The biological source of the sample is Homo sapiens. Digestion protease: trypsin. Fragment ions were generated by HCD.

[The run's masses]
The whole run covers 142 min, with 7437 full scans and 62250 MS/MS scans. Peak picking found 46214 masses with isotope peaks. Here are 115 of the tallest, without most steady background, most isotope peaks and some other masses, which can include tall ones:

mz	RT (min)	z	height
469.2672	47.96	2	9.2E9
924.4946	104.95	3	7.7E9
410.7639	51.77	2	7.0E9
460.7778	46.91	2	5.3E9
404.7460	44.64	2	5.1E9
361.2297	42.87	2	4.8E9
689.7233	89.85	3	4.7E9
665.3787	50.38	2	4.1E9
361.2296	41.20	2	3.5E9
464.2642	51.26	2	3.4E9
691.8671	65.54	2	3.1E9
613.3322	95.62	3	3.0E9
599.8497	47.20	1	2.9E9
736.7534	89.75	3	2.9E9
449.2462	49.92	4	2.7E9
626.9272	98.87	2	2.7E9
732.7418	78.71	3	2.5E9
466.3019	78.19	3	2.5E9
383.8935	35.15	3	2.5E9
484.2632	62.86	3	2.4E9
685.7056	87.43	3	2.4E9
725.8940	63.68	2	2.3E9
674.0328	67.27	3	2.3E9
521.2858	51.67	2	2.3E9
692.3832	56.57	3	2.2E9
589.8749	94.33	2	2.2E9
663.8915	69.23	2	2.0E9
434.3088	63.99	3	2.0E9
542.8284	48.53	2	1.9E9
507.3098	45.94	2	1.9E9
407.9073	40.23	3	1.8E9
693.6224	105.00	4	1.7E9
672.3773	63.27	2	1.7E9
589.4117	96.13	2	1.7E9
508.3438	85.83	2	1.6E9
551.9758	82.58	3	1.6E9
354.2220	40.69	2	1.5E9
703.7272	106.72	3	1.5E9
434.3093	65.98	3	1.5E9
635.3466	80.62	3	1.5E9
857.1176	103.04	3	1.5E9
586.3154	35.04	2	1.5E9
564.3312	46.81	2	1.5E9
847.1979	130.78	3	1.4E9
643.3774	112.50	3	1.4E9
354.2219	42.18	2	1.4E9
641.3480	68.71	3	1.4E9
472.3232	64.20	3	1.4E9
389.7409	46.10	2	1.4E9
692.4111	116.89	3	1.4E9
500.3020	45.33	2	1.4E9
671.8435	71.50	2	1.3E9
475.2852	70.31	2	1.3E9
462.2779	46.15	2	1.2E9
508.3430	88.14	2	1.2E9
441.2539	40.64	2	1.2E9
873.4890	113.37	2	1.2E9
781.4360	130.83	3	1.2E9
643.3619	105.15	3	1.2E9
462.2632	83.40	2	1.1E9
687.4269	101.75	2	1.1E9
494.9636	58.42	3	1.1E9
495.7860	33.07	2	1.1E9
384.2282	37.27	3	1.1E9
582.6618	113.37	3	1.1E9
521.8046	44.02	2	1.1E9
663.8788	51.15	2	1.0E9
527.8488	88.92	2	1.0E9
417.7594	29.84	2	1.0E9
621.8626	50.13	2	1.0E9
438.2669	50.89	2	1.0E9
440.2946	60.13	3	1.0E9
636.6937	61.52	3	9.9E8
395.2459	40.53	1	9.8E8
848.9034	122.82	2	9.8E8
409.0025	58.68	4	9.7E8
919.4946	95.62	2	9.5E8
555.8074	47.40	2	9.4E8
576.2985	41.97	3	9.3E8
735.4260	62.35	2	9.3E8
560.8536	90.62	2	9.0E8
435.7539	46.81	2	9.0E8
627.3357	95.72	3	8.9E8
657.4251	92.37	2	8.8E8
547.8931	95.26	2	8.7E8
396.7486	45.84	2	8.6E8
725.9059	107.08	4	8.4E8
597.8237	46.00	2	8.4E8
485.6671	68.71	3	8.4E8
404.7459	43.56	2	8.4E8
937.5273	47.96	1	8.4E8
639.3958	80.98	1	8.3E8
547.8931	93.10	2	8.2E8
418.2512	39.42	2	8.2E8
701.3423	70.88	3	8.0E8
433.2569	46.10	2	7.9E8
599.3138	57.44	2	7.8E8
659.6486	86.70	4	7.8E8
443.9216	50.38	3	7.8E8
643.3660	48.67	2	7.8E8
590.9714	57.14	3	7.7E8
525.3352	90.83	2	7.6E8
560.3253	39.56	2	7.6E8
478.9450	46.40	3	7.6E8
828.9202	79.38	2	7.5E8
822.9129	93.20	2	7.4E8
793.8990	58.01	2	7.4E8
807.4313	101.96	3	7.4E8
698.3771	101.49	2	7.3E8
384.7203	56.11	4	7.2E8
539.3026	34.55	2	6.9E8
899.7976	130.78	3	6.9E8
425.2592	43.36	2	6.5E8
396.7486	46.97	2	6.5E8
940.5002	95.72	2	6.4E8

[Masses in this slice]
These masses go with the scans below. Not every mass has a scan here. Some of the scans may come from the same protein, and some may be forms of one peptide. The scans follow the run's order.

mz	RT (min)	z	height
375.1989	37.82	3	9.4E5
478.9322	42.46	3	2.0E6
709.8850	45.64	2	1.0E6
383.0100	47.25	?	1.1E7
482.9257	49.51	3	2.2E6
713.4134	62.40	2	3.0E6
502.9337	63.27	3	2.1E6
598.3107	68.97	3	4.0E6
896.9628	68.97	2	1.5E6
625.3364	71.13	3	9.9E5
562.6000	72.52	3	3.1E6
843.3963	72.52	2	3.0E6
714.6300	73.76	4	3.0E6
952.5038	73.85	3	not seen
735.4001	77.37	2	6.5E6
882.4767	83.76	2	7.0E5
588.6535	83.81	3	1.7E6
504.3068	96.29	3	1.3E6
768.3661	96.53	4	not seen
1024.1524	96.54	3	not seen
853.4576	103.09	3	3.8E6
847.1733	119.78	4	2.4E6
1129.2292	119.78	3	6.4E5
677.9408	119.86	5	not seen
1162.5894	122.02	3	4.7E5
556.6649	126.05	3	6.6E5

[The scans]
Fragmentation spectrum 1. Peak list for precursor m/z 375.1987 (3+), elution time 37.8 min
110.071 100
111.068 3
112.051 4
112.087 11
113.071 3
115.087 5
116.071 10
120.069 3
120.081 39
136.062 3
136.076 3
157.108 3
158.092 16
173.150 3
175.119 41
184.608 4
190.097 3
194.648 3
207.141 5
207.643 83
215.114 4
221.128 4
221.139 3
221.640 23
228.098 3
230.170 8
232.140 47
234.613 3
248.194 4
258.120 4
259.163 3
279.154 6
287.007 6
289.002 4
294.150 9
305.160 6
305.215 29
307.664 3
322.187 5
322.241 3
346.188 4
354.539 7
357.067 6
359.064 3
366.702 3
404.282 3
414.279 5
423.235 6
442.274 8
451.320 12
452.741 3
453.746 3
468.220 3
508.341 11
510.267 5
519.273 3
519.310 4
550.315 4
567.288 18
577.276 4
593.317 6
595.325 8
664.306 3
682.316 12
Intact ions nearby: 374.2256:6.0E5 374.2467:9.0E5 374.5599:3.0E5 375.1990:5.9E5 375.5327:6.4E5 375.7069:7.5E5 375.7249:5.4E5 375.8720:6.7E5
Rank 1: [TMTpro]-HDGSTFR, probability 99%
From: Superkiller complex protein 2 (SKIC2, Q15477)
Ions assigned:
175.119,y(1)
322.187,y(2)
423.235,y(3)
510.267,y(4)
567.288,y(5)
682.316,y(6)
442.274,b(1)
221.640,b(1)^2+
279.154,b(2)^2+
307.664,b(3)^2+
157.108,y(1)-H2O
158.092,y(1)-NH3
305.160,y(2)-NH3
664.306,y(6)-H2O
414.279,a(1)
110.071,immonium H
112.087,immonium R-NH3
120.081,immonium F
305.215,whole tag

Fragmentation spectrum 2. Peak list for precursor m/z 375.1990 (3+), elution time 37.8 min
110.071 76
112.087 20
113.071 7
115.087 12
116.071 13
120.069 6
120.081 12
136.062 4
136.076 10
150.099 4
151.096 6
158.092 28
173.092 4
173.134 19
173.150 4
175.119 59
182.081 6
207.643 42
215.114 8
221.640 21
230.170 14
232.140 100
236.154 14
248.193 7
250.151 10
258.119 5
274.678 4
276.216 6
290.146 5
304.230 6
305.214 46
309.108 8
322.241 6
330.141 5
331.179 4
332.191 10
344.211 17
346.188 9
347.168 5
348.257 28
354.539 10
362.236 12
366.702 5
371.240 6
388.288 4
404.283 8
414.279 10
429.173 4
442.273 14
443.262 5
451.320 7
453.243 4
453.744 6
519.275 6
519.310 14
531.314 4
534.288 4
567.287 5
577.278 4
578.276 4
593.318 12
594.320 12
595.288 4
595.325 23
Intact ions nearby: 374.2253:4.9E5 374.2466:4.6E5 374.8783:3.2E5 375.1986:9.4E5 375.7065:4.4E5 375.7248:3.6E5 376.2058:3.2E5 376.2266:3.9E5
Rank 1: [TMTpro]-HDGSTFR, probability 45%
From: Superkiller complex protein 2 (SKIC2, Q15477), if the peptide is right
Ions assigned:
175.119,y(1)
567.287,y(5)
442.273,b(1)
221.640,b(1)^2+
158.092,y(1)-NH3
414.279,a(1)
110.071,immonium H
112.087,immonium R-NH3
120.081,immonium F
305.214,whole tag

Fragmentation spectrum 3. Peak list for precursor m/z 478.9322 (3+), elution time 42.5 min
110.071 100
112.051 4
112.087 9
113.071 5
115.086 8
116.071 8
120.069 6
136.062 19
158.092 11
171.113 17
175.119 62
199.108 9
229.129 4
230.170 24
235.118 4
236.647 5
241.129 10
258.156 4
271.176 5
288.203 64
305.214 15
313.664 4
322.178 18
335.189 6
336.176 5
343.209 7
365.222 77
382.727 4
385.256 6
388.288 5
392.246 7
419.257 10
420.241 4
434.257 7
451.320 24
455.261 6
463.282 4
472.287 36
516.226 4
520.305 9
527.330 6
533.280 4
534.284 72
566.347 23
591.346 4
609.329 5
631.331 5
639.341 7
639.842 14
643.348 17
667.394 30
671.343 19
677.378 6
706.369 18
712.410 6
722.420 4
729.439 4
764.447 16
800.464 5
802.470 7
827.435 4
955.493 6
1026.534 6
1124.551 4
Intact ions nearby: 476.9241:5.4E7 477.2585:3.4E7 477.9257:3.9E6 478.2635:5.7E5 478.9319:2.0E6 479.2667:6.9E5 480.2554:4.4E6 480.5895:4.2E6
Rank 1: [TMTpro]-NDHPTDK[TMTpro], probability 99%
From: Zinc finger protein 638 (ZNF638, Q14966)
Ions assigned:
451.320,y(1)
566.347,y(2)
667.394,y(3)
764.447,y(4)
382.727,y(4)^2+
419.257,b(1)
534.284,b(2)
671.343,b(3)
336.176,b(3)^2+
643.348,a(3)
110.071,immonium H
305.214,whole tag

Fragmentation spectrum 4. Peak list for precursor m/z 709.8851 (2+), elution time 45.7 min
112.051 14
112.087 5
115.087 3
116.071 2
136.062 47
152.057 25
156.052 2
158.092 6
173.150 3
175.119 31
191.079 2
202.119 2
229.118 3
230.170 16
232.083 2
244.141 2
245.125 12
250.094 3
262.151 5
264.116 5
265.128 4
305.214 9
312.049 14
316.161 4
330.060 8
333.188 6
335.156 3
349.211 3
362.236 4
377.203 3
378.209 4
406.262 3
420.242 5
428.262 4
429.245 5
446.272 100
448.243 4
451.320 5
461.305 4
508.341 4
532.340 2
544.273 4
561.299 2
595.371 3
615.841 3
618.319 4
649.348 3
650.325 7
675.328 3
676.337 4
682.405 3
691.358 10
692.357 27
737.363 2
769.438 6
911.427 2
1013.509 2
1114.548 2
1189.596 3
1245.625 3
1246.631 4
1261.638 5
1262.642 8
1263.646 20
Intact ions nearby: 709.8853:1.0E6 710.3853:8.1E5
Rank 1: [TMTpro]-TEDSSSGK[TMTpro], probability 90%
From: Zinc finger protein 638 (ZNF638, Q14966)
Ions assigned:
451.320,y(1)
508.341,y(2)
595.371,y(3)
682.405,y(4)
769.438,y(5)
1013.509,y(7)
406.262,b(1)
650.325,b(3)
737.363,b(4)
911.427,b(6)
305.214,whole tag

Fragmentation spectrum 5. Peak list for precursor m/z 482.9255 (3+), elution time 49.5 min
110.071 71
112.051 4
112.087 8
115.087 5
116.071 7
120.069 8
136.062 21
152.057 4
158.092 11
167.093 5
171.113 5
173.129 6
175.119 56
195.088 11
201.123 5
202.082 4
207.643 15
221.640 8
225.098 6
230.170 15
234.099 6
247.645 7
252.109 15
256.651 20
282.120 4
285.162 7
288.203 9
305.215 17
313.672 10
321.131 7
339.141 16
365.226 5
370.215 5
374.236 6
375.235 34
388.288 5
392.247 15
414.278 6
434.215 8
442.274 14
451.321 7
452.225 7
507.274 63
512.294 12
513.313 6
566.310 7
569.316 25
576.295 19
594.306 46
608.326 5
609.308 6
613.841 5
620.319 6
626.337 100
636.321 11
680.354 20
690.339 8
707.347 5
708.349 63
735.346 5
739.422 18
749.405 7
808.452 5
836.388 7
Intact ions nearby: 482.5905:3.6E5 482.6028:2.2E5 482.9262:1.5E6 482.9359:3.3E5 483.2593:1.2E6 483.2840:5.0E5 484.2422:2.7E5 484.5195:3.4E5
Rank 1: [TMTpro]-SDSNLGGHSIR, probability 99%
From: Zinc finger protein 638 (ZNF638, Q14966)
Ions assigned:
175.119,y(1)
288.203,y(2)
375.235,y(3)
512.294,y(4)
256.651,y(4)^2+
569.316,y(5)
285.162,y(5)^2+
626.337,y(6)
313.672,y(6)^2+
739.422,y(7)
370.215,y(7)^2+
392.247,b(1)
507.274,b(2)
594.306,b(3)
708.349,b(4)
158.092,y(1)-NH3
247.645,y(4)-H2O^2+
608.326,y(6)-H2O
609.308,y(6)-NH3
576.295,b(3)-H2O
690.339,b(4)-H2O
566.310,a(3)
680.354,a(4)
167.093,internal-GH-CO
171.113,internal-LG
173.129,internal-SI-CO
195.088,internal-GH
201.123,internal-SI
202.082,internal-SN
225.098,internal-HS
252.109,internal-GGH
282.120,internal-GHS
339.141,internal-GGHS
110.071,immonium H
112.087,immonium R-NH3
305.215,whole tag

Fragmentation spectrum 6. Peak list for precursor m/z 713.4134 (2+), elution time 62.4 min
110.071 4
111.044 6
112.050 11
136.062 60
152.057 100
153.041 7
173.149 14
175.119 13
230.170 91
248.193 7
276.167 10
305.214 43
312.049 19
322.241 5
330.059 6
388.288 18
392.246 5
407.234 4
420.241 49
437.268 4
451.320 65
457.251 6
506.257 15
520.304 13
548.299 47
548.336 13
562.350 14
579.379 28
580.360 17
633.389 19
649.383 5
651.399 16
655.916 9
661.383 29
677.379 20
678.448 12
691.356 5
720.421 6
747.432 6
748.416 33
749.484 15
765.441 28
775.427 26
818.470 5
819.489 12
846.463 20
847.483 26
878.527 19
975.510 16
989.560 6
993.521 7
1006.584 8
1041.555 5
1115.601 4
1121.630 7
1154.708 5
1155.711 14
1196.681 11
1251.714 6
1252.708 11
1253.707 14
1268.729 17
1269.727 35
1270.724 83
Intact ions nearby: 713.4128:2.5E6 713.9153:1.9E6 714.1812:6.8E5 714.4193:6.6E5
Rank 1: [TMTpro]-DQINAEK[TMTpro], probability 99%
From: Zinc finger protein 638 (ZNF638, Q14966)
Ions assigned:
451.320,y(1)
580.360,y(2)
651.399,y(3)
765.441,y(4)
878.527,y(5)
1006.584,y(6)
420.241,b(1)
548.299,b(2)
661.383,b(3)
775.427,b(4)
846.463,b(5)
975.510,b(6)
562.350,y(2)-H2O
747.432,y(4)-H2O
748.416,y(4)-NH3
989.560,y(6)-NH3
392.246,a(1)
520.304,a(2)
633.389,a(3)
818.470,a(5)
305.214,whole tag

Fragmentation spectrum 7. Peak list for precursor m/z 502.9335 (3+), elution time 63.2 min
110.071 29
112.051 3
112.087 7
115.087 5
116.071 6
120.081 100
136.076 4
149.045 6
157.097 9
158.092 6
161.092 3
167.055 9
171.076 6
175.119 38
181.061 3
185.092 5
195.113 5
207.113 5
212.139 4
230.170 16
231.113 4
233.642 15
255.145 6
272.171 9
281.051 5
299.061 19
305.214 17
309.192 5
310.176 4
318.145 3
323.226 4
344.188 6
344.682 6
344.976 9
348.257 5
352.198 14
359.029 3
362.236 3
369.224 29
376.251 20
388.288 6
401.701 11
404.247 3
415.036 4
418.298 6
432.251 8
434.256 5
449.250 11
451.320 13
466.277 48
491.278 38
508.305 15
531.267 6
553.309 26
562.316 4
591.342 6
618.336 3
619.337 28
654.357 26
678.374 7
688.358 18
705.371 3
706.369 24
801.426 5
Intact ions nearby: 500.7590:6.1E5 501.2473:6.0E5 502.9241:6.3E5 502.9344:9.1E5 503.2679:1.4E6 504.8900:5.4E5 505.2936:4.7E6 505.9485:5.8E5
Rank 1: [TMTpro]-ADQSFTSPPPR, probability 99%
From: Transcription initiation factor TFIID subunit 9B (TAF9B, Q9HBM6) (or a close relative)
Ions assigned:
175.119,y(1)
272.171,y(2)
369.224,y(3)
466.277,y(4)
233.642,y(4)^2+
553.309,y(5)
654.357,y(6)
801.426,y(7)
376.251,b(1)
491.278,b(2)
619.337,b(3)
706.369,b(4)
158.092,y(1)-NH3
255.145,y(2)-NH3
352.198,y(3)-NH3
449.250,y(4)-NH3
688.358,b(4)-H2O
348.257,a(1)
591.342,a(3)
678.374,a(4)
157.097,internal-SP-CO
185.092,internal-SP
195.113,internal-PP
112.087,immonium R-NH3
120.081,immonium F
305.214,whole tag

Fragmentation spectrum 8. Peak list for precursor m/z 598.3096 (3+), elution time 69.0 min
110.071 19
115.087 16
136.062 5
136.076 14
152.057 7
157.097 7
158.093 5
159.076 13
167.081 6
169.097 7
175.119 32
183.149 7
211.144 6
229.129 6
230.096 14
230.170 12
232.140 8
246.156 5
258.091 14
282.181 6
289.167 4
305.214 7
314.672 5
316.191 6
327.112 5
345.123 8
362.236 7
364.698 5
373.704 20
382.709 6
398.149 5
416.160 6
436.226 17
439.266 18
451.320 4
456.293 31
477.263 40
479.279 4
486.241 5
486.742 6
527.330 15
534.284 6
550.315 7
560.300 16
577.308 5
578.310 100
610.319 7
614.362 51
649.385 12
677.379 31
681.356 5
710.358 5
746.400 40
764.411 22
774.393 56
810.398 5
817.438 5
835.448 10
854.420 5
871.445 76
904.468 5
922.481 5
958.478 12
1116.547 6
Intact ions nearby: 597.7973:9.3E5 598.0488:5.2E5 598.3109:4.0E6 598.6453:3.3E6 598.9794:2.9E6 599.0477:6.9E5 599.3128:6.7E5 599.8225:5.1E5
Rank 1: [TMTpro]-GDTVSASPC[Carbamidomethyl]SAPLAR, probability 99%
From: Superkiller complex protein 2 (SKIC2, Q15477)
Ions assigned:
175.119,y(1)
246.156,y(2)
456.293,y(4)
527.330,y(5)
614.362,y(6)
774.393,y(7)
871.445,y(8)
436.226,y(8)^2+
958.478,y(9)
1116.547,y(11)
362.236,b(1)
477.263,b(2)
578.310,b(3)
677.379,b(4)
764.411,b(5)
835.448,b(6)
922.481,b(7)
158.093,y(1)-NH3
229.129,y(2)-NH3
439.266,y(4)-NH3
854.420,y(8)-NH3
560.300,b(3)-H2O
746.400,b(5)-H2O
817.438,b(6)-H2O
904.468,b(7)-H2O
550.315,a(3)
649.385,a(4)
159.076,internal-SA
169.097,internal-AP
183.149,internal-PL-CO
211.144,internal-PL
230.096,internal-PC[Carbamidomethyl]-CO
258.091,internal-PC[Carbamidomethyl]
282.181,internal-APL
327.112,internal-SPC[Carbamidomethyl]-H2O
345.123,internal-SPC[Carbamidomethyl]
416.160,internal-ASPC[Carbamidomethyl]
305.214,whole tag

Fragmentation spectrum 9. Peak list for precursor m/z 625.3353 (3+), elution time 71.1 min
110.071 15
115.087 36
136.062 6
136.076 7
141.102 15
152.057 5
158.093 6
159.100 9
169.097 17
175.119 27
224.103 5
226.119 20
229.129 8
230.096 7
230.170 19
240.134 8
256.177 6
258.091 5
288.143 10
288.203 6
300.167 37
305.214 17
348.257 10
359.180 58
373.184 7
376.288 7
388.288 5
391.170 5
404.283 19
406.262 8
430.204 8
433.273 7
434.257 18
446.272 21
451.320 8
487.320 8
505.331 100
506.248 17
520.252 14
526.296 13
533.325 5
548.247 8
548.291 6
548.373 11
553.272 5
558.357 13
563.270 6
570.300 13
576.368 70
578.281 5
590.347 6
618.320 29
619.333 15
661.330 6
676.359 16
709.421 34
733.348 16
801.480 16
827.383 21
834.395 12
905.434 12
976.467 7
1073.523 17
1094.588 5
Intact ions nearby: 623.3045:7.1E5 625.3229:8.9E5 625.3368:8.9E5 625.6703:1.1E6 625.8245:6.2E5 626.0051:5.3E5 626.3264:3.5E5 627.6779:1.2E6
Rank 1: [TMTpro]-VTAPQPAATN[Deamidated]GDLASR, probability 99%
From: Calcium-transporting ATPase type 2C member 1 (ATP2C1, P98194)
Ions assigned:
175.119,y(1)
446.272,y(4)
618.320,y(6)
733.348,y(7)
834.395,y(8)
905.434,y(9)
976.467,y(10)
1073.523,y(11)
404.283,b(1)
505.331,b(2)
576.368,b(3)
801.480,b(5)
158.093,y(1)-NH3
487.320,b(2)-H2O
558.357,b(3)-H2O
376.288,a(1)
548.373,a(3)
619.333,parent-H2O^3+
141.102,internal-AP-CO
169.097,internal-AP
226.119,internal-PQ
240.134,internal-PAA
305.214,whole tag

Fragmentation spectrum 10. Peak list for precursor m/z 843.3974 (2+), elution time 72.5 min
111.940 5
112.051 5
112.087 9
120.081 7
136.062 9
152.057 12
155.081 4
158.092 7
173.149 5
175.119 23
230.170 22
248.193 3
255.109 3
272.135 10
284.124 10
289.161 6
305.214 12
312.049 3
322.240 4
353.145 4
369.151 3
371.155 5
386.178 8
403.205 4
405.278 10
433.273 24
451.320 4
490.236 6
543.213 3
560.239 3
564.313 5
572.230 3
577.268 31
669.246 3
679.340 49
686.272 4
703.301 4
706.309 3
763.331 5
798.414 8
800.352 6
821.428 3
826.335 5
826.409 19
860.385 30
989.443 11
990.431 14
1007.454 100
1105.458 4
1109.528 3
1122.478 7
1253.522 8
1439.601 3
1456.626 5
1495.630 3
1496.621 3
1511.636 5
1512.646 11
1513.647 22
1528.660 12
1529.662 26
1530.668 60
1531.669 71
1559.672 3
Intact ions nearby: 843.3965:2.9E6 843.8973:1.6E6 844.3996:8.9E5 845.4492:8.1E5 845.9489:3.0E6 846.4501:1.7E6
Rank 1: [TMTpro]-QMDFPGESSNNR, probability 99%
From: Zinc finger protein 638 (ZNF638, Q14966)
Ions assigned:
175.119,y(1)
289.161,y(2)
403.205,y(3)
490.236,y(4)
577.268,y(5)
706.309,y(6)
763.331,y(7)
860.385,y(8)
1007.454,y(9)
1122.478,y(10)
1253.522,y(11)
433.273,b(1)
564.313,b(2)
679.340,b(3)
826.409,b(4)
1109.528,b(7)
158.092,y(1)-NH3
272.135,y(2)-NH3
386.178,y(3)-NH3
560.239,y(5)-NH3
989.443,y(9)-H2O
990.431,y(9)-NH3
1105.458,y(10)-NH3
405.278,a(1)
798.414,a(4)
155.081,internal-PG
284.124,internal-PGE
371.155,internal-PGES
572.230,internal-PGESSN
112.087,immonium R-NH3
120.081,immonium F
305.214,whole tag

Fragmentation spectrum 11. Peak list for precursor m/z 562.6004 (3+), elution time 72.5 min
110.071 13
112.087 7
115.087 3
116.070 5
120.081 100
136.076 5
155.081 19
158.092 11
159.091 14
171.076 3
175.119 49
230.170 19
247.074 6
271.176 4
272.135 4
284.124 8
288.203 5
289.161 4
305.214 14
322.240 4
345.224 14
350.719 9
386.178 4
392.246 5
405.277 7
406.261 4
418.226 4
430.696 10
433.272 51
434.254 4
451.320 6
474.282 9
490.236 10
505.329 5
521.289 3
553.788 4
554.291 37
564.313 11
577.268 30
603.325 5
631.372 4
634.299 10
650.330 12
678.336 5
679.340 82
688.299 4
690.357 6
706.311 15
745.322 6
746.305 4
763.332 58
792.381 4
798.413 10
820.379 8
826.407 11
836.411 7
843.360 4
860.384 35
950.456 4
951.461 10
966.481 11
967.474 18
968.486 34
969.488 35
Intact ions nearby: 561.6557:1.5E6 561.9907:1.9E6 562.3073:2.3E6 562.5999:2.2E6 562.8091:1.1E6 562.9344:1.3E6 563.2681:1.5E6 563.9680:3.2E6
Same neutral mass as scan 10, at another charge and at about the same time. The peaks in common include scan 10's b(4), y(1), y(2), y(4), y(5), y(6), y(7) and y(8).
Rank 1: [TMTpro]-QMDFPGESSNNR, probability 99%
From: Zinc finger protein 638 (ZNF638, Q14966)
Ions assigned:
175.119,y(1)
289.161,y(2)
490.236,y(4)
577.268,y(5)
706.311,y(6)
763.332,y(7)
860.384,y(8)
430.696,y(8)^2+
433.272,b(1)
564.313,b(2)
679.340,b(3)
826.407,b(4)
158.092,y(1)-NH3
272.135,y(2)-NH3
386.178,y(3)-NH3
688.299,y(6)-H2O
745.322,y(7)-H2O
746.305,y(7)-NH3
843.360,y(8)-NH3
405.277,a(1)
798.413,a(4)
155.081,internal-PG
247.074,internal-MD
284.124,internal-PGE
112.087,immonium R-NH3
120.081,immonium F
305.214,whole tag

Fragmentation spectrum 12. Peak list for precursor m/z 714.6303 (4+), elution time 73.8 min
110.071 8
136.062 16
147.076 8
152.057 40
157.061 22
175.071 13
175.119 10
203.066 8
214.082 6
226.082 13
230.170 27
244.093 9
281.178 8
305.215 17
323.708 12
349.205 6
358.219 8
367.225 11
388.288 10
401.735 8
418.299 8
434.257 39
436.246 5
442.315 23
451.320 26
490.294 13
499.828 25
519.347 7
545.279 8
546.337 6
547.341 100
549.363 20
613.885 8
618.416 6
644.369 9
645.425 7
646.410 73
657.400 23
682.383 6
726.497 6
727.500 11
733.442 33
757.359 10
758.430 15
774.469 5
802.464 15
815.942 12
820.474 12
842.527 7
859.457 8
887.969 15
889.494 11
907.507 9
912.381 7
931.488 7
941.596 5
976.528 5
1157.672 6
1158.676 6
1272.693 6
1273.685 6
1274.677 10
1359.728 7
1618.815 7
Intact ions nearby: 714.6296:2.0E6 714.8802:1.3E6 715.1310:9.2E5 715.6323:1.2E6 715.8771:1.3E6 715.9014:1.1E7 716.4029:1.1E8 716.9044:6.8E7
Rank 1: [TMTpro]-ELVSSSSSGSDSDSEVDK[TMTpro]K[TMTpro], probability 99%
From: Activated RNA polymerase II transcriptional coactivator p15 (SUB1, P53999)
Ions assigned:
451.320,y(1)
442.315,y(2)^2+
499.828,y(3)^2+
549.363,y(4)^2+
613.885,y(5)^2+
657.400,y(6)^2+
758.430,y(8)^2+
815.942,y(9)^2+
859.457,y(10)^2+
887.969,y(11)^2+
931.488,y(12)^2+
434.257,b(1)
547.341,b(2)
646.410,b(3)
733.442,b(4)
820.474,b(5)
907.507,b(6)
802.464,b(5)-H2O
889.494,b(6)-H2O
976.528,b(7)-H2O
519.347,a(2)
618.416,a(3)
147.076,internal-SS-CO
157.061,internal-SS-H2O
175.071,internal-SS
203.066,internal-SD
305.215,whole tag

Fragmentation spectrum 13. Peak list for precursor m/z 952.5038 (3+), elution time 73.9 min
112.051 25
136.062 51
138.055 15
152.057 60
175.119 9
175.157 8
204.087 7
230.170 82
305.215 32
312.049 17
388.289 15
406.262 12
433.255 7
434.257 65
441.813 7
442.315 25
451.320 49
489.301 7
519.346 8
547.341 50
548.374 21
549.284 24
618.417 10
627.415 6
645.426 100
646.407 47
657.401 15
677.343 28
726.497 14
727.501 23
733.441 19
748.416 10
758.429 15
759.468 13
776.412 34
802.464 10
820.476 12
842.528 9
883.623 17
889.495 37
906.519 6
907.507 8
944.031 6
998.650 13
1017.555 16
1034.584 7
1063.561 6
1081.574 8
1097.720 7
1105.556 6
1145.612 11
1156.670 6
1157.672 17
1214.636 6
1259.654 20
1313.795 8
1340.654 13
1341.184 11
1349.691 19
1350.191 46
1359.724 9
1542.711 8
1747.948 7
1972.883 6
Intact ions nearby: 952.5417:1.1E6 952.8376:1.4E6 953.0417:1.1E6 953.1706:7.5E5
Same neutral mass as scan 12, in a different charge state and at about the same time. Shared peaks include scan 12's b(3), b(4), b(5), b(6), y(1), y(2)^2+, y(6)^2+ and y(8)^2+.
Rank 1: [TMTpro]-ELVSSSSSGSDSDSEVDK[TMTpro]K[TMTpro], probability 99%
From: Activated RNA polymerase II transcriptional coactivator p15 (SUB1, P53999)
Ions assigned:
451.320,y(1)
883.623,y(2)
442.315,y(2)^2+
998.650,y(3)
1097.720,y(4)
1313.795,y(6)
657.401,y(6)^2+
758.429,y(8)^2+
1105.556,y(16)^2+
434.257,b(1)
547.341,b(2)
646.407,b(3)
733.441,b(4)
820.476,b(5)
907.507,b(6)
1081.574,b(8)
1340.654,b(11)
1542.711,b(13)
1972.883,b(17)
802.464,b(5)-H2O
889.495,b(6)-H2O
1063.561,b(8)-H2O
406.262,a(1)
519.346,a(2)
618.417,a(3)
305.215,whole tag
Another precursor seems to contribute: [TMTpro]-EDQVLQQNPPK[TMTpro], 2+, precursor 952.54. Ions: y(2) 548.374, b(2) 549.284, y(3) 645.426, b(3) 677.343, y(4) 759.468, b(4) 776.412, b(6) 1017.555, b(7) 1145.612, b(8) 1259.654

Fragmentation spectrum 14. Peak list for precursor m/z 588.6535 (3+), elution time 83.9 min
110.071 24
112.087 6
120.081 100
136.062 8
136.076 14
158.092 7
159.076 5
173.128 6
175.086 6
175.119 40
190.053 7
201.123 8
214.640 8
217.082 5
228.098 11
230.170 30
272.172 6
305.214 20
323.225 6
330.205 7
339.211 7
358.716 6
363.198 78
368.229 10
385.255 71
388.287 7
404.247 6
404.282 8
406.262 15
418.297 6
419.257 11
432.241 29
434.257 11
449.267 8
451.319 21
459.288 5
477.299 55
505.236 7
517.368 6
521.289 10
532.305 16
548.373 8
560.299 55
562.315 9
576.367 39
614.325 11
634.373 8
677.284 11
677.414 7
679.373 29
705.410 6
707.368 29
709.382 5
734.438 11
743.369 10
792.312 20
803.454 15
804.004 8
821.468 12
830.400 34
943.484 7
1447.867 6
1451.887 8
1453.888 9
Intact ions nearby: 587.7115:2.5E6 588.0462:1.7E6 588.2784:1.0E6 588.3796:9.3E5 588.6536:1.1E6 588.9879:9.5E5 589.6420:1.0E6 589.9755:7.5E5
Rank 1: [TMTpro]-TAVTGSLSENDPLR, probability 99%
From: Neuroguidin (NGDN, Q8NEJ9)
Ions assigned:
175.119,y(1)
385.255,y(3)
614.325,y(5)
743.369,y(6)
830.400,y(7)
943.484,y(8)
406.262,b(1)
477.299,b(2)
576.367,b(3)
677.414,b(4)
734.438,b(5)
821.468,b(6)
158.092,y(1)-NH3
368.229,y(3)-NH3
459.288,b(2)-H2O
803.454,b(6)-H2O
548.373,a(3)
112.087,immonium R-NH3
305.214,whole tag

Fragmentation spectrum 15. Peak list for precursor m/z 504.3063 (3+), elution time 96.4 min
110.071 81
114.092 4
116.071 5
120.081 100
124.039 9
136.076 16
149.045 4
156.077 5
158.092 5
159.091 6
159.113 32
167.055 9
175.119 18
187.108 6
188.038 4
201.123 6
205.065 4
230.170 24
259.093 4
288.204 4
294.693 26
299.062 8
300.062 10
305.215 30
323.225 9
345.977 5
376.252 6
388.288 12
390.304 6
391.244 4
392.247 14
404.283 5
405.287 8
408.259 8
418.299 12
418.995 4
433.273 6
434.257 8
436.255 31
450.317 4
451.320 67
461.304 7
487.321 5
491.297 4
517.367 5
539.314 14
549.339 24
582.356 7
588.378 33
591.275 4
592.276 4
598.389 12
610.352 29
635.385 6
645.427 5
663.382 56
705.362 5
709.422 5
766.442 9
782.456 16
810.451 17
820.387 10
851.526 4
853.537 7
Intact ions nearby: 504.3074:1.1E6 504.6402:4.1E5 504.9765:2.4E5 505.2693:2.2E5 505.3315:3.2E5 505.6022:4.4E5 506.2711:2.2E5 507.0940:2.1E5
Rank 1: unknown

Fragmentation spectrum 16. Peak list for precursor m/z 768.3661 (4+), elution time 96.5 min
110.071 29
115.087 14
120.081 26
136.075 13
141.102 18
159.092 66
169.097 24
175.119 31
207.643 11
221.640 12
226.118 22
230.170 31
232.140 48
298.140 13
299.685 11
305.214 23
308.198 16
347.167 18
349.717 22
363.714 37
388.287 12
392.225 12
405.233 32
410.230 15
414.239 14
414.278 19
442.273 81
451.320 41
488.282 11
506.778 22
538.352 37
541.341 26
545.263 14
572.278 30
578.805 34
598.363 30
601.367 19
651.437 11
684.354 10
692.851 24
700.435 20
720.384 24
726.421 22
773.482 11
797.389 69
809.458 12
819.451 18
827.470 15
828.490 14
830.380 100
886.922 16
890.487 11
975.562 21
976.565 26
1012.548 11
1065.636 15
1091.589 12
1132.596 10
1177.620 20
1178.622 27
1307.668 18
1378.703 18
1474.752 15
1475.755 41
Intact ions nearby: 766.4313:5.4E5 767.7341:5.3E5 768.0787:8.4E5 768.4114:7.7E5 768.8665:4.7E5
Rank 1: [TMTpro]-NRQPPDSGPMC[Carbamidomethyl]DLLWSDPQPQN[Deamidated]GR, probability 90%
From: Serine/threonine-protein phosphatase 5 (PPP5C, P53041)
Ions assigned:
175.119,y(1)
232.140,y(2)
347.167,y(3)
572.278,y(5)
797.389,y(7)
1012.548,b(6)
506.778,b(6)^2+
578.805,b(8)^2+
692.851,b(10)^2+
830.380,b(12)^2+
886.922,b(13)^2+
392.225,b(4)-NH3^2+
159.092,immonium W
305.214,whole tag

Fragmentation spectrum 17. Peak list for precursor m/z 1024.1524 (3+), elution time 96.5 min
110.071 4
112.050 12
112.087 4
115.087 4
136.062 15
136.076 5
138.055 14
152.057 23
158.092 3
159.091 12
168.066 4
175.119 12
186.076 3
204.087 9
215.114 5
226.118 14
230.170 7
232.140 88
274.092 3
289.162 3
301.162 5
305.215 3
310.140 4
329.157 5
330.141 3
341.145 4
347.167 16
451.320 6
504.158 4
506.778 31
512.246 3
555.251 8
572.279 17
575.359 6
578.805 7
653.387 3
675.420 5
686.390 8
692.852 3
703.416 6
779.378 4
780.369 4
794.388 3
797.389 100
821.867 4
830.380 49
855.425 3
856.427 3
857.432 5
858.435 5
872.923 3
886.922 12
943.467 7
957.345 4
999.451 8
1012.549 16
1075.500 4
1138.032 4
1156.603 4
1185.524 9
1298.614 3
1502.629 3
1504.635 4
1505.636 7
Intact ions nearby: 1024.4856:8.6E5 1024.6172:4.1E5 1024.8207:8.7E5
The same neutral mass as scan 16, in a different charge state and at about the same time. The peaks in common include scan 16's b(10)^2+, b(12)^2+, b(13)^2+, y(1), y(2), y(3), y(5) and y(7).
Rank 1: [TMTpro]-NRQPPDSGPMC[Carbamidomethyl]DLLWSDPQPQN[Deamidated]GR, probability 99%
From: Serine/threonine-protein phosphatase 5 (PPP5C, P53041)
Ions assigned:
175.119,y(1)
232.140,y(2)
347.167,y(3)
572.279,y(5)
797.389,y(7)
999.451,y(9)
1185.524,y(10)
1298.614,y(11)
575.359,b(2)
703.416,b(3)
1012.549,b(6)
506.778,b(6)^2+
1156.603,b(8)
578.805,b(8)^2+
692.852,b(10)^2+
830.380,b(12)^2+
886.922,b(13)^2+
943.467,b(14)^2+
158.092,y(1)-NH3
215.114,y(2)-NH3
329.157,y(3)-H2O
330.141,y(3)-NH3
555.251,y(5)-NH3
780.369,y(7)-NH3
686.390,b(3)-NH3
821.867,b(12)-NH3^2+
675.420,a(3)
226.118,internal-QP
310.140,internal-PPD
341.145,internal-DPQ
504.158,internal-PMC[Carbamidomethyl]D
112.087,immonium R-NH3
159.091,immonium W
305.215,whole tag

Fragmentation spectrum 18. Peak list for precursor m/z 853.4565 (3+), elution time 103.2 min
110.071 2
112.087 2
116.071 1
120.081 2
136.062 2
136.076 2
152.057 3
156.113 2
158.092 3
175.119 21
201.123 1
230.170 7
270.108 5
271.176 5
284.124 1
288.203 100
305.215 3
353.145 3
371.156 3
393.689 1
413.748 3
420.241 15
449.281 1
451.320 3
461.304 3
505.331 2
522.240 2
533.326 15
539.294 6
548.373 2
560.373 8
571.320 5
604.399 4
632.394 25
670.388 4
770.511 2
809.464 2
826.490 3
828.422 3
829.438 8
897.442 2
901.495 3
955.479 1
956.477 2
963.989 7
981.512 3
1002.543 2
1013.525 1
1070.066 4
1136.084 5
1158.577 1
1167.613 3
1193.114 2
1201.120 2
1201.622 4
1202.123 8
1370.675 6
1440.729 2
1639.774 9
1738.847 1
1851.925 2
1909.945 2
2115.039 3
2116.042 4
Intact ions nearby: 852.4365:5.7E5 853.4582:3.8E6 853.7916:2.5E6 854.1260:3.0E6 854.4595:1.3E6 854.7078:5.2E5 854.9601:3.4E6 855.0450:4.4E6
Rank 1: [TMTpro]-DLVPGDTVC[Carbamidomethyl]LSVGDRVPADLR, probability 99%
From: Calcium-transporting ATPase type 2C member 1 (ATP2C1, P98194)
Ions assigned:
175.119,y(1)
288.203,y(2)
571.320,y(5)
670.388,y(6)
826.490,y(7)
413.748,y(7)^2+
829.438,y(15)^2+
963.989,y(18)^2+
1013.525,y(19)^2+
1070.066,y(20)^2+
420.241,b(1)
533.326,b(2)
632.394,b(3)
901.495,b(6)
1002.543,b(7)
1136.084,b(19)^2+
158.092,y(1)-NH3
271.176,y(2)-NH3
809.464,y(7)-NH3
981.512,y(9)-NH3
1167.613,y(11)-NH3
1440.729,y(13)-NH3
1909.945,y(18)-NH3
955.479,y(18)-NH3^2+
505.331,a(2)
604.399,a(3)
201.123,internal-TV
270.108,internal-PGD
284.124,internal-PAD
371.156,internal-PGDT
112.087,immonium R-NH3
305.215,whole tag

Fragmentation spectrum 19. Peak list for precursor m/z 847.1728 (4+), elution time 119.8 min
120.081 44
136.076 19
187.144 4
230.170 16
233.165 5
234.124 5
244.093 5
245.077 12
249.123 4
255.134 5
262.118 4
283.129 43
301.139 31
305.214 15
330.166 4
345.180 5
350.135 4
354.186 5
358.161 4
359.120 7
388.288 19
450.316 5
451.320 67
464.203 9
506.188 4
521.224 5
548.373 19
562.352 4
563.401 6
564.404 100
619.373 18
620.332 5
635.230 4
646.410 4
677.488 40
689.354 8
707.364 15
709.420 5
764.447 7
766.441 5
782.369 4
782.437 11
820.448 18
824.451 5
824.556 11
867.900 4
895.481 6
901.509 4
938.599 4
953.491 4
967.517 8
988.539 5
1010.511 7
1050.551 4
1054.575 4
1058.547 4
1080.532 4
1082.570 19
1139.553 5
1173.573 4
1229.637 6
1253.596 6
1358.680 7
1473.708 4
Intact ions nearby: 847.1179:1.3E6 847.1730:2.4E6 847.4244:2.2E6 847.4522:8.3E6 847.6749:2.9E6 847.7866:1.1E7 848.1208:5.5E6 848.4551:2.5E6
Rank 1: [TMTpro]-NSNSLFTLDELIDQDDC[Carbamidomethyl]ISHSEPK[TMTpro], probability 90%
From: Zinc finger protein 638 (ZNF638, Q14966)
Ions assigned:
451.320,y(1)
548.373,y(2)
764.447,y(4)
901.509,y(5)
988.539,y(6)
867.900,y(12)^2+
620.332,b(3)
707.364,b(4)
820.448,b(5)
967.517,b(6)
1358.680,y(9)-H2O
1473.708,y(10)-H2O
689.354,b(4)-H2O
1050.551,b(7)-H2O
330.166,internal-TLD
358.161,internal-LDE
359.120,internal-DQD
120.081,immonium F
305.214,whole tag

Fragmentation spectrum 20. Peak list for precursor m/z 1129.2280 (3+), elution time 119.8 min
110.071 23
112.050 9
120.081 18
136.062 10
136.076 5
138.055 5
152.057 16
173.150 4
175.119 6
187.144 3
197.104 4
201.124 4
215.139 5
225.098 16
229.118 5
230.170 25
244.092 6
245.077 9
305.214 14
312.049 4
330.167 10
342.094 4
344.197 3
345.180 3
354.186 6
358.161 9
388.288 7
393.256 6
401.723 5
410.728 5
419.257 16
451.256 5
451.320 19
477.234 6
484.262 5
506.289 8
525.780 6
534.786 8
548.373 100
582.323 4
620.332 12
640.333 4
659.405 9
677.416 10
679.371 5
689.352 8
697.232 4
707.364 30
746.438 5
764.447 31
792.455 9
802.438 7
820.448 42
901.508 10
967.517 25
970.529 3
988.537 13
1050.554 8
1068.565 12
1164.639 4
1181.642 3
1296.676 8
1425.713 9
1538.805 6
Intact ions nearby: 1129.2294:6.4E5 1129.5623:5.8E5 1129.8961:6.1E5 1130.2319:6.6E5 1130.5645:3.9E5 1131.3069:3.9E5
The same neutral mass as scan 19, in a different charge state and at about the same time. Recurring here: scan 19's b(4), b(5), b(6), y(1), y(2), y(4), y(5) and y(6).
Rank 1: [TMTpro]-NSNSLFTLDELIDQDDC[Carbamidomethyl]ISHSEPK[TMTpro], probability 99%
From: Zinc finger protein 638 (ZNF638, Q14966)
Ions assigned:
451.320,y(1)
548.373,y(2)
677.416,y(3)
764.447,y(4)
901.508,y(5)
451.256,y(5)^2+
988.537,y(6)
419.257,b(1)
506.289,b(2)
620.332,b(3)
707.364,b(4)
820.448,b(5)
967.517,b(6)
1068.565,b(7)
1181.642,b(8)
1296.676,b(9)
1425.713,b(10)
1538.805,b(11)
659.405,y(3)-H2O
746.438,y(4)-H2O
970.529,y(6)-H2O
689.352,b(4)-H2O
802.438,b(5)-H2O
1050.554,b(7)-H2O
679.371,a(4)
792.455,a(5)
187.144,internal-TL-CO
197.104,internal-SH-CO
201.124,internal-SL
215.139,internal-TL
225.098,internal-SH
229.118,internal-LD
244.092,internal-DQ
245.077,internal-DE
330.167,internal-TLD
358.161,internal-LDE
477.234,internal-FTLD
110.071,immonium H
120.081,immonium F
305.214,whole tag

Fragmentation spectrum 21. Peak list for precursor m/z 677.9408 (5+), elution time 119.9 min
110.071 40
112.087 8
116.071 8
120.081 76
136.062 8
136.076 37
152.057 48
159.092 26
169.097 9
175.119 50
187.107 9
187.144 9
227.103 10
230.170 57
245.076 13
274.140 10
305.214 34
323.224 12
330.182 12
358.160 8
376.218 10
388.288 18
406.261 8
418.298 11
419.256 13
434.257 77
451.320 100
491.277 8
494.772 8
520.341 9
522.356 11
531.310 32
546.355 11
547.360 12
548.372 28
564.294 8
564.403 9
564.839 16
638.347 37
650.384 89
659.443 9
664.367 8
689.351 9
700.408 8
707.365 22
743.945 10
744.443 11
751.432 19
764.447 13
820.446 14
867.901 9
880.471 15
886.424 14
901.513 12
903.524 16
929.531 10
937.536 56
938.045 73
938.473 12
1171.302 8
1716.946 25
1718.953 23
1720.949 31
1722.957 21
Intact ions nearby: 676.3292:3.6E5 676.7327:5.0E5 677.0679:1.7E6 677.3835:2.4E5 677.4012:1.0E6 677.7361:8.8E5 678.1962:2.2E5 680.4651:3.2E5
The same neutral mass as scan 20, at another charge and at about the same time. Shared peaks include that scan's b(1), b(4), b(5), y(1), y(2), y(4) and y(5).
Rank 1: [TMTpro]-NSNSLFTLDELIDQDDC[Carbamidomethyl]ISHSEPK[TMTpro], probability 90%
From: Zinc finger protein 638 (ZNF638, Q14966)
Ions assigned:
451.320,y(1)
548.372,y(2)
764.447,y(4)
901.513,y(5)
494.772,y(6)^2+
330.182,y(6)^3+
867.901,y(12)^2+
419.256,b(1)
707.365,b(4)
820.446,b(5)
689.351,b(4)-H2O
358.160,internal-LDE
110.071,immonium H
120.081,immonium F
305.214,whole tag

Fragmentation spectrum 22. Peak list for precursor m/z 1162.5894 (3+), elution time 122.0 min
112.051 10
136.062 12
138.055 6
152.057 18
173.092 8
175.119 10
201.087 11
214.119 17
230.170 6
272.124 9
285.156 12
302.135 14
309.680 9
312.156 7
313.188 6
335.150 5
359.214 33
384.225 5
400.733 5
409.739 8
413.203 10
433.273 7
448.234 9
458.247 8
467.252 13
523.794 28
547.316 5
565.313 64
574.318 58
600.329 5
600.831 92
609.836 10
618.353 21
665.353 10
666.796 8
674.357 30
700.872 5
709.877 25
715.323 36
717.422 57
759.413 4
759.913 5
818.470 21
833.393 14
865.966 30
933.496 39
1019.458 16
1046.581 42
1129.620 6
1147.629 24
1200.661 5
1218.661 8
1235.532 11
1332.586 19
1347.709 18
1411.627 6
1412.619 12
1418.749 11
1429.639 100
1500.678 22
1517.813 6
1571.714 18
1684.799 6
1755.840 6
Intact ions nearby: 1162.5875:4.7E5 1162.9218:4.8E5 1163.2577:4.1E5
Rank 1: [TMTpro]-QNAVTDLTAEAVNVAIAAPPSEGEANAELC[Carbamidomethyl]R, probability 99%
From: UPF0235 protein C15orf40 (C15orf40, Q8WUR7)
Ions assigned:
175.119,y(1)
335.150,y(2)
448.234,y(3)
833.393,y(7)
1019.458,y(9)
1235.532,y(11)
1332.586,y(12)
666.796,y(12)^2+
1429.639,y(13)
715.323,y(13)^2+
1500.678,y(14)
1571.714,y(15)
1684.799,y(16)
1755.840,y(17)
433.273,b(1)
547.316,b(2)
618.353,b(3)
717.422,b(4)
818.470,b(5)
933.496,b(6)
1046.581,b(7)
1147.629,b(8)
1218.661,b(9)
1347.709,b(10)
1418.749,b(11)
1517.813,b(12)
1411.627,y(13)-H2O
1412.619,y(13)-NH3
1129.620,b(8)-H2O
1200.661,b(9)-H2O
173.092,internal-TA
201.087,internal-AE
214.119,internal-VN
272.124,internal-AEA
285.156,internal-NAV
302.135,internal-TAE
313.188,internal-VNV
384.225,internal-AVNV

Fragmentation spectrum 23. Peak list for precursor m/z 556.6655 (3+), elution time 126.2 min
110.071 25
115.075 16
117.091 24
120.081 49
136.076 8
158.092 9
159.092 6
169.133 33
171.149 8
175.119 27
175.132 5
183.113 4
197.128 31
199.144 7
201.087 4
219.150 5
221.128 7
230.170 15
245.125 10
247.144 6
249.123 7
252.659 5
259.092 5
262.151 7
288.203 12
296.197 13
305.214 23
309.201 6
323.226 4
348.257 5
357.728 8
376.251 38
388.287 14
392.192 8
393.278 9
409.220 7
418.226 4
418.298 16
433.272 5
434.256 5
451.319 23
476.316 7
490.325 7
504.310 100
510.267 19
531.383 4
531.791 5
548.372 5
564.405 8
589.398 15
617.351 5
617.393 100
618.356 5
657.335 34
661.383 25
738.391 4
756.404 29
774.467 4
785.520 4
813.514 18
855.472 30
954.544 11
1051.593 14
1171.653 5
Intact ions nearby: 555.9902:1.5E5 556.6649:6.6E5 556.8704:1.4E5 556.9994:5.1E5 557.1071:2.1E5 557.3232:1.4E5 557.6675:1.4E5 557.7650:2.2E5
Rank 1: [TMTpro]-AQLPVVVFTFSR, probability 99%
From: Superkiller complex protein 2 (SKIC2, Q15477)
Ions assigned:
175.119,y(1)
262.151,y(2)
409.220,y(3)
510.267,y(4)
657.335,y(5)
756.404,y(6)
855.472,y(7)
954.544,y(8)
1051.593,y(9)
376.251,b(1)
504.310,b(2)
617.393,b(3)
813.514,b(5)
158.092,y(1)-NH3
245.125,y(2)-NH3
392.192,y(3)-NH3
738.391,y(6)-H2O
348.257,a(1)
476.316,a(2)
589.398,a(3)
785.520,a(5)
169.133,internal-PV-CO
171.149,internal-VV-CO
197.128,internal-PV
199.144,internal-VV
219.150,internal-VF-CO
221.128,internal-FT-CO
247.144,internal-VF
249.123,internal-FT
296.197,internal-PVV
120.081,immonium F
305.214,whole tag

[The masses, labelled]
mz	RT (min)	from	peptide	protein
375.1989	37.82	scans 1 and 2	[TMTpro]-HDGSTFR	SKIC2
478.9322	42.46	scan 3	[TMTpro]-NDHPTDK[TMTpro]	ZNF638
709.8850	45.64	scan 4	[TMTpro]-TEDSSSGK[TMTpro]	ZNF638
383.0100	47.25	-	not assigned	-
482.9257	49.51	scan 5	[TMTpro]-SDSNLGGHSIR	ZNF638
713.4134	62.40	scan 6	[TMTpro]-DQINAEK[TMTpro]	ZNF638
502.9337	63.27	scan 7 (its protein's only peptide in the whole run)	[TMTpro]-ADQSFTSPPPR	TAF9B (or a close relative) (rests on one peptide)
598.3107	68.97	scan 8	[TMTpro]-GDTVSASPC[Carbamidomethyl]SAPLAR	SKIC2
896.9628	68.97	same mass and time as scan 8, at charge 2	[TMTpro]-GDTVSASPC[Carbamidomethyl]SAPLAR	SKIC2
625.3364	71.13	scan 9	[TMTpro]-VTAPQPAATN[Deamidated]GDLASR	ATP2C1
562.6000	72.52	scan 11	[TMTpro]-QMDFPGESSNNR	ZNF638
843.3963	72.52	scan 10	[TMTpro]-QMDFPGESSNNR	ZNF638
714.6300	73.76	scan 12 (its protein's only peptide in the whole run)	[TMTpro]-ELVSSSSSGSDSDSEVDK[TMTpro]K[TMTpro]	SUB1 (rests on one peptide)
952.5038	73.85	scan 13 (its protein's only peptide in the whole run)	[TMTpro]-ELVSSSSSGSDSDSEVDK[TMTpro]K[TMTpro]	SUB1 (rests on one peptide)
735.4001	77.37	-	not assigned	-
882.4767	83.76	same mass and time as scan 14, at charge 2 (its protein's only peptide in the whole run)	[TMTpro]-TAVTGSLSENDPLR	NGDN (rests on one peptide)
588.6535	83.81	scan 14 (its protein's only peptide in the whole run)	[TMTpro]-TAVTGSLSENDPLR	NGDN (rests on one peptide)
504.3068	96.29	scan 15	not assigned	-
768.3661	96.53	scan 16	[TMTpro]-NRQPPDSGPMC[Carbamidomethyl]DLLWSDPQPQN[Deamidated]GR	PPP5C
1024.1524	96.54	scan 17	[TMTpro]-NRQPPDSGPMC[Carbamidomethyl]DLLWSDPQPQN[Deamidated]GR	PPP5C
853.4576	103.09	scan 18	[TMTpro]-DLVPGDTVC[Carbamidomethyl]LSVGDRVPADLR	ATP2C1
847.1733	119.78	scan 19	[TMTpro]-NSNSLFTLDELIDQDDC[Carbamidomethyl]ISHSEPK[TMTpro]	ZNF638
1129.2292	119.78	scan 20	[TMTpro]-NSNSLFTLDELIDQDDC[Carbamidomethyl]ISHSEPK[TMTpro]	ZNF638
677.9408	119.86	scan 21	[TMTpro]-NSNSLFTLDELIDQDDC[Carbamidomethyl]ISHSEPK[TMTpro]	ZNF638
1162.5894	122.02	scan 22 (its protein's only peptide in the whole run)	[TMTpro]-QNAVTDLTAEAVNVAIAAPPSEGEANAELC[Carbamidomethyl]R	C15orf40 (rests on one peptide)
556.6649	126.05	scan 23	[TMTpro]-AQLPVVVFTFSR	SKIC2

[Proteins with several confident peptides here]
- Scans 1, 8 and 23: 3 peptides of Superkiller complex protein 2 (SKIC2, Q15477). These scans cover residues 239-253, 565-576 and 684-690 of its 1246 residues. Scan 2 may belong here too.
- Scans 3, 4, 5, 6, 10, 11, 19, 20 and 21: 6 peptides of Zinc finger protein 638 (ZNF638, Q14966). These scans cover residues 271-282, 628-638, 1424-1430, 1638-1661, 1799-1805 and 1902-1909 of its 1978 residues.
- Scans 9 and 18: 2 peptides of Calcium-transporting ATPase type 2C member 1 (ATP2C1, P98194). These scans cover residues 154-174 and 198-213 of its 919 residues.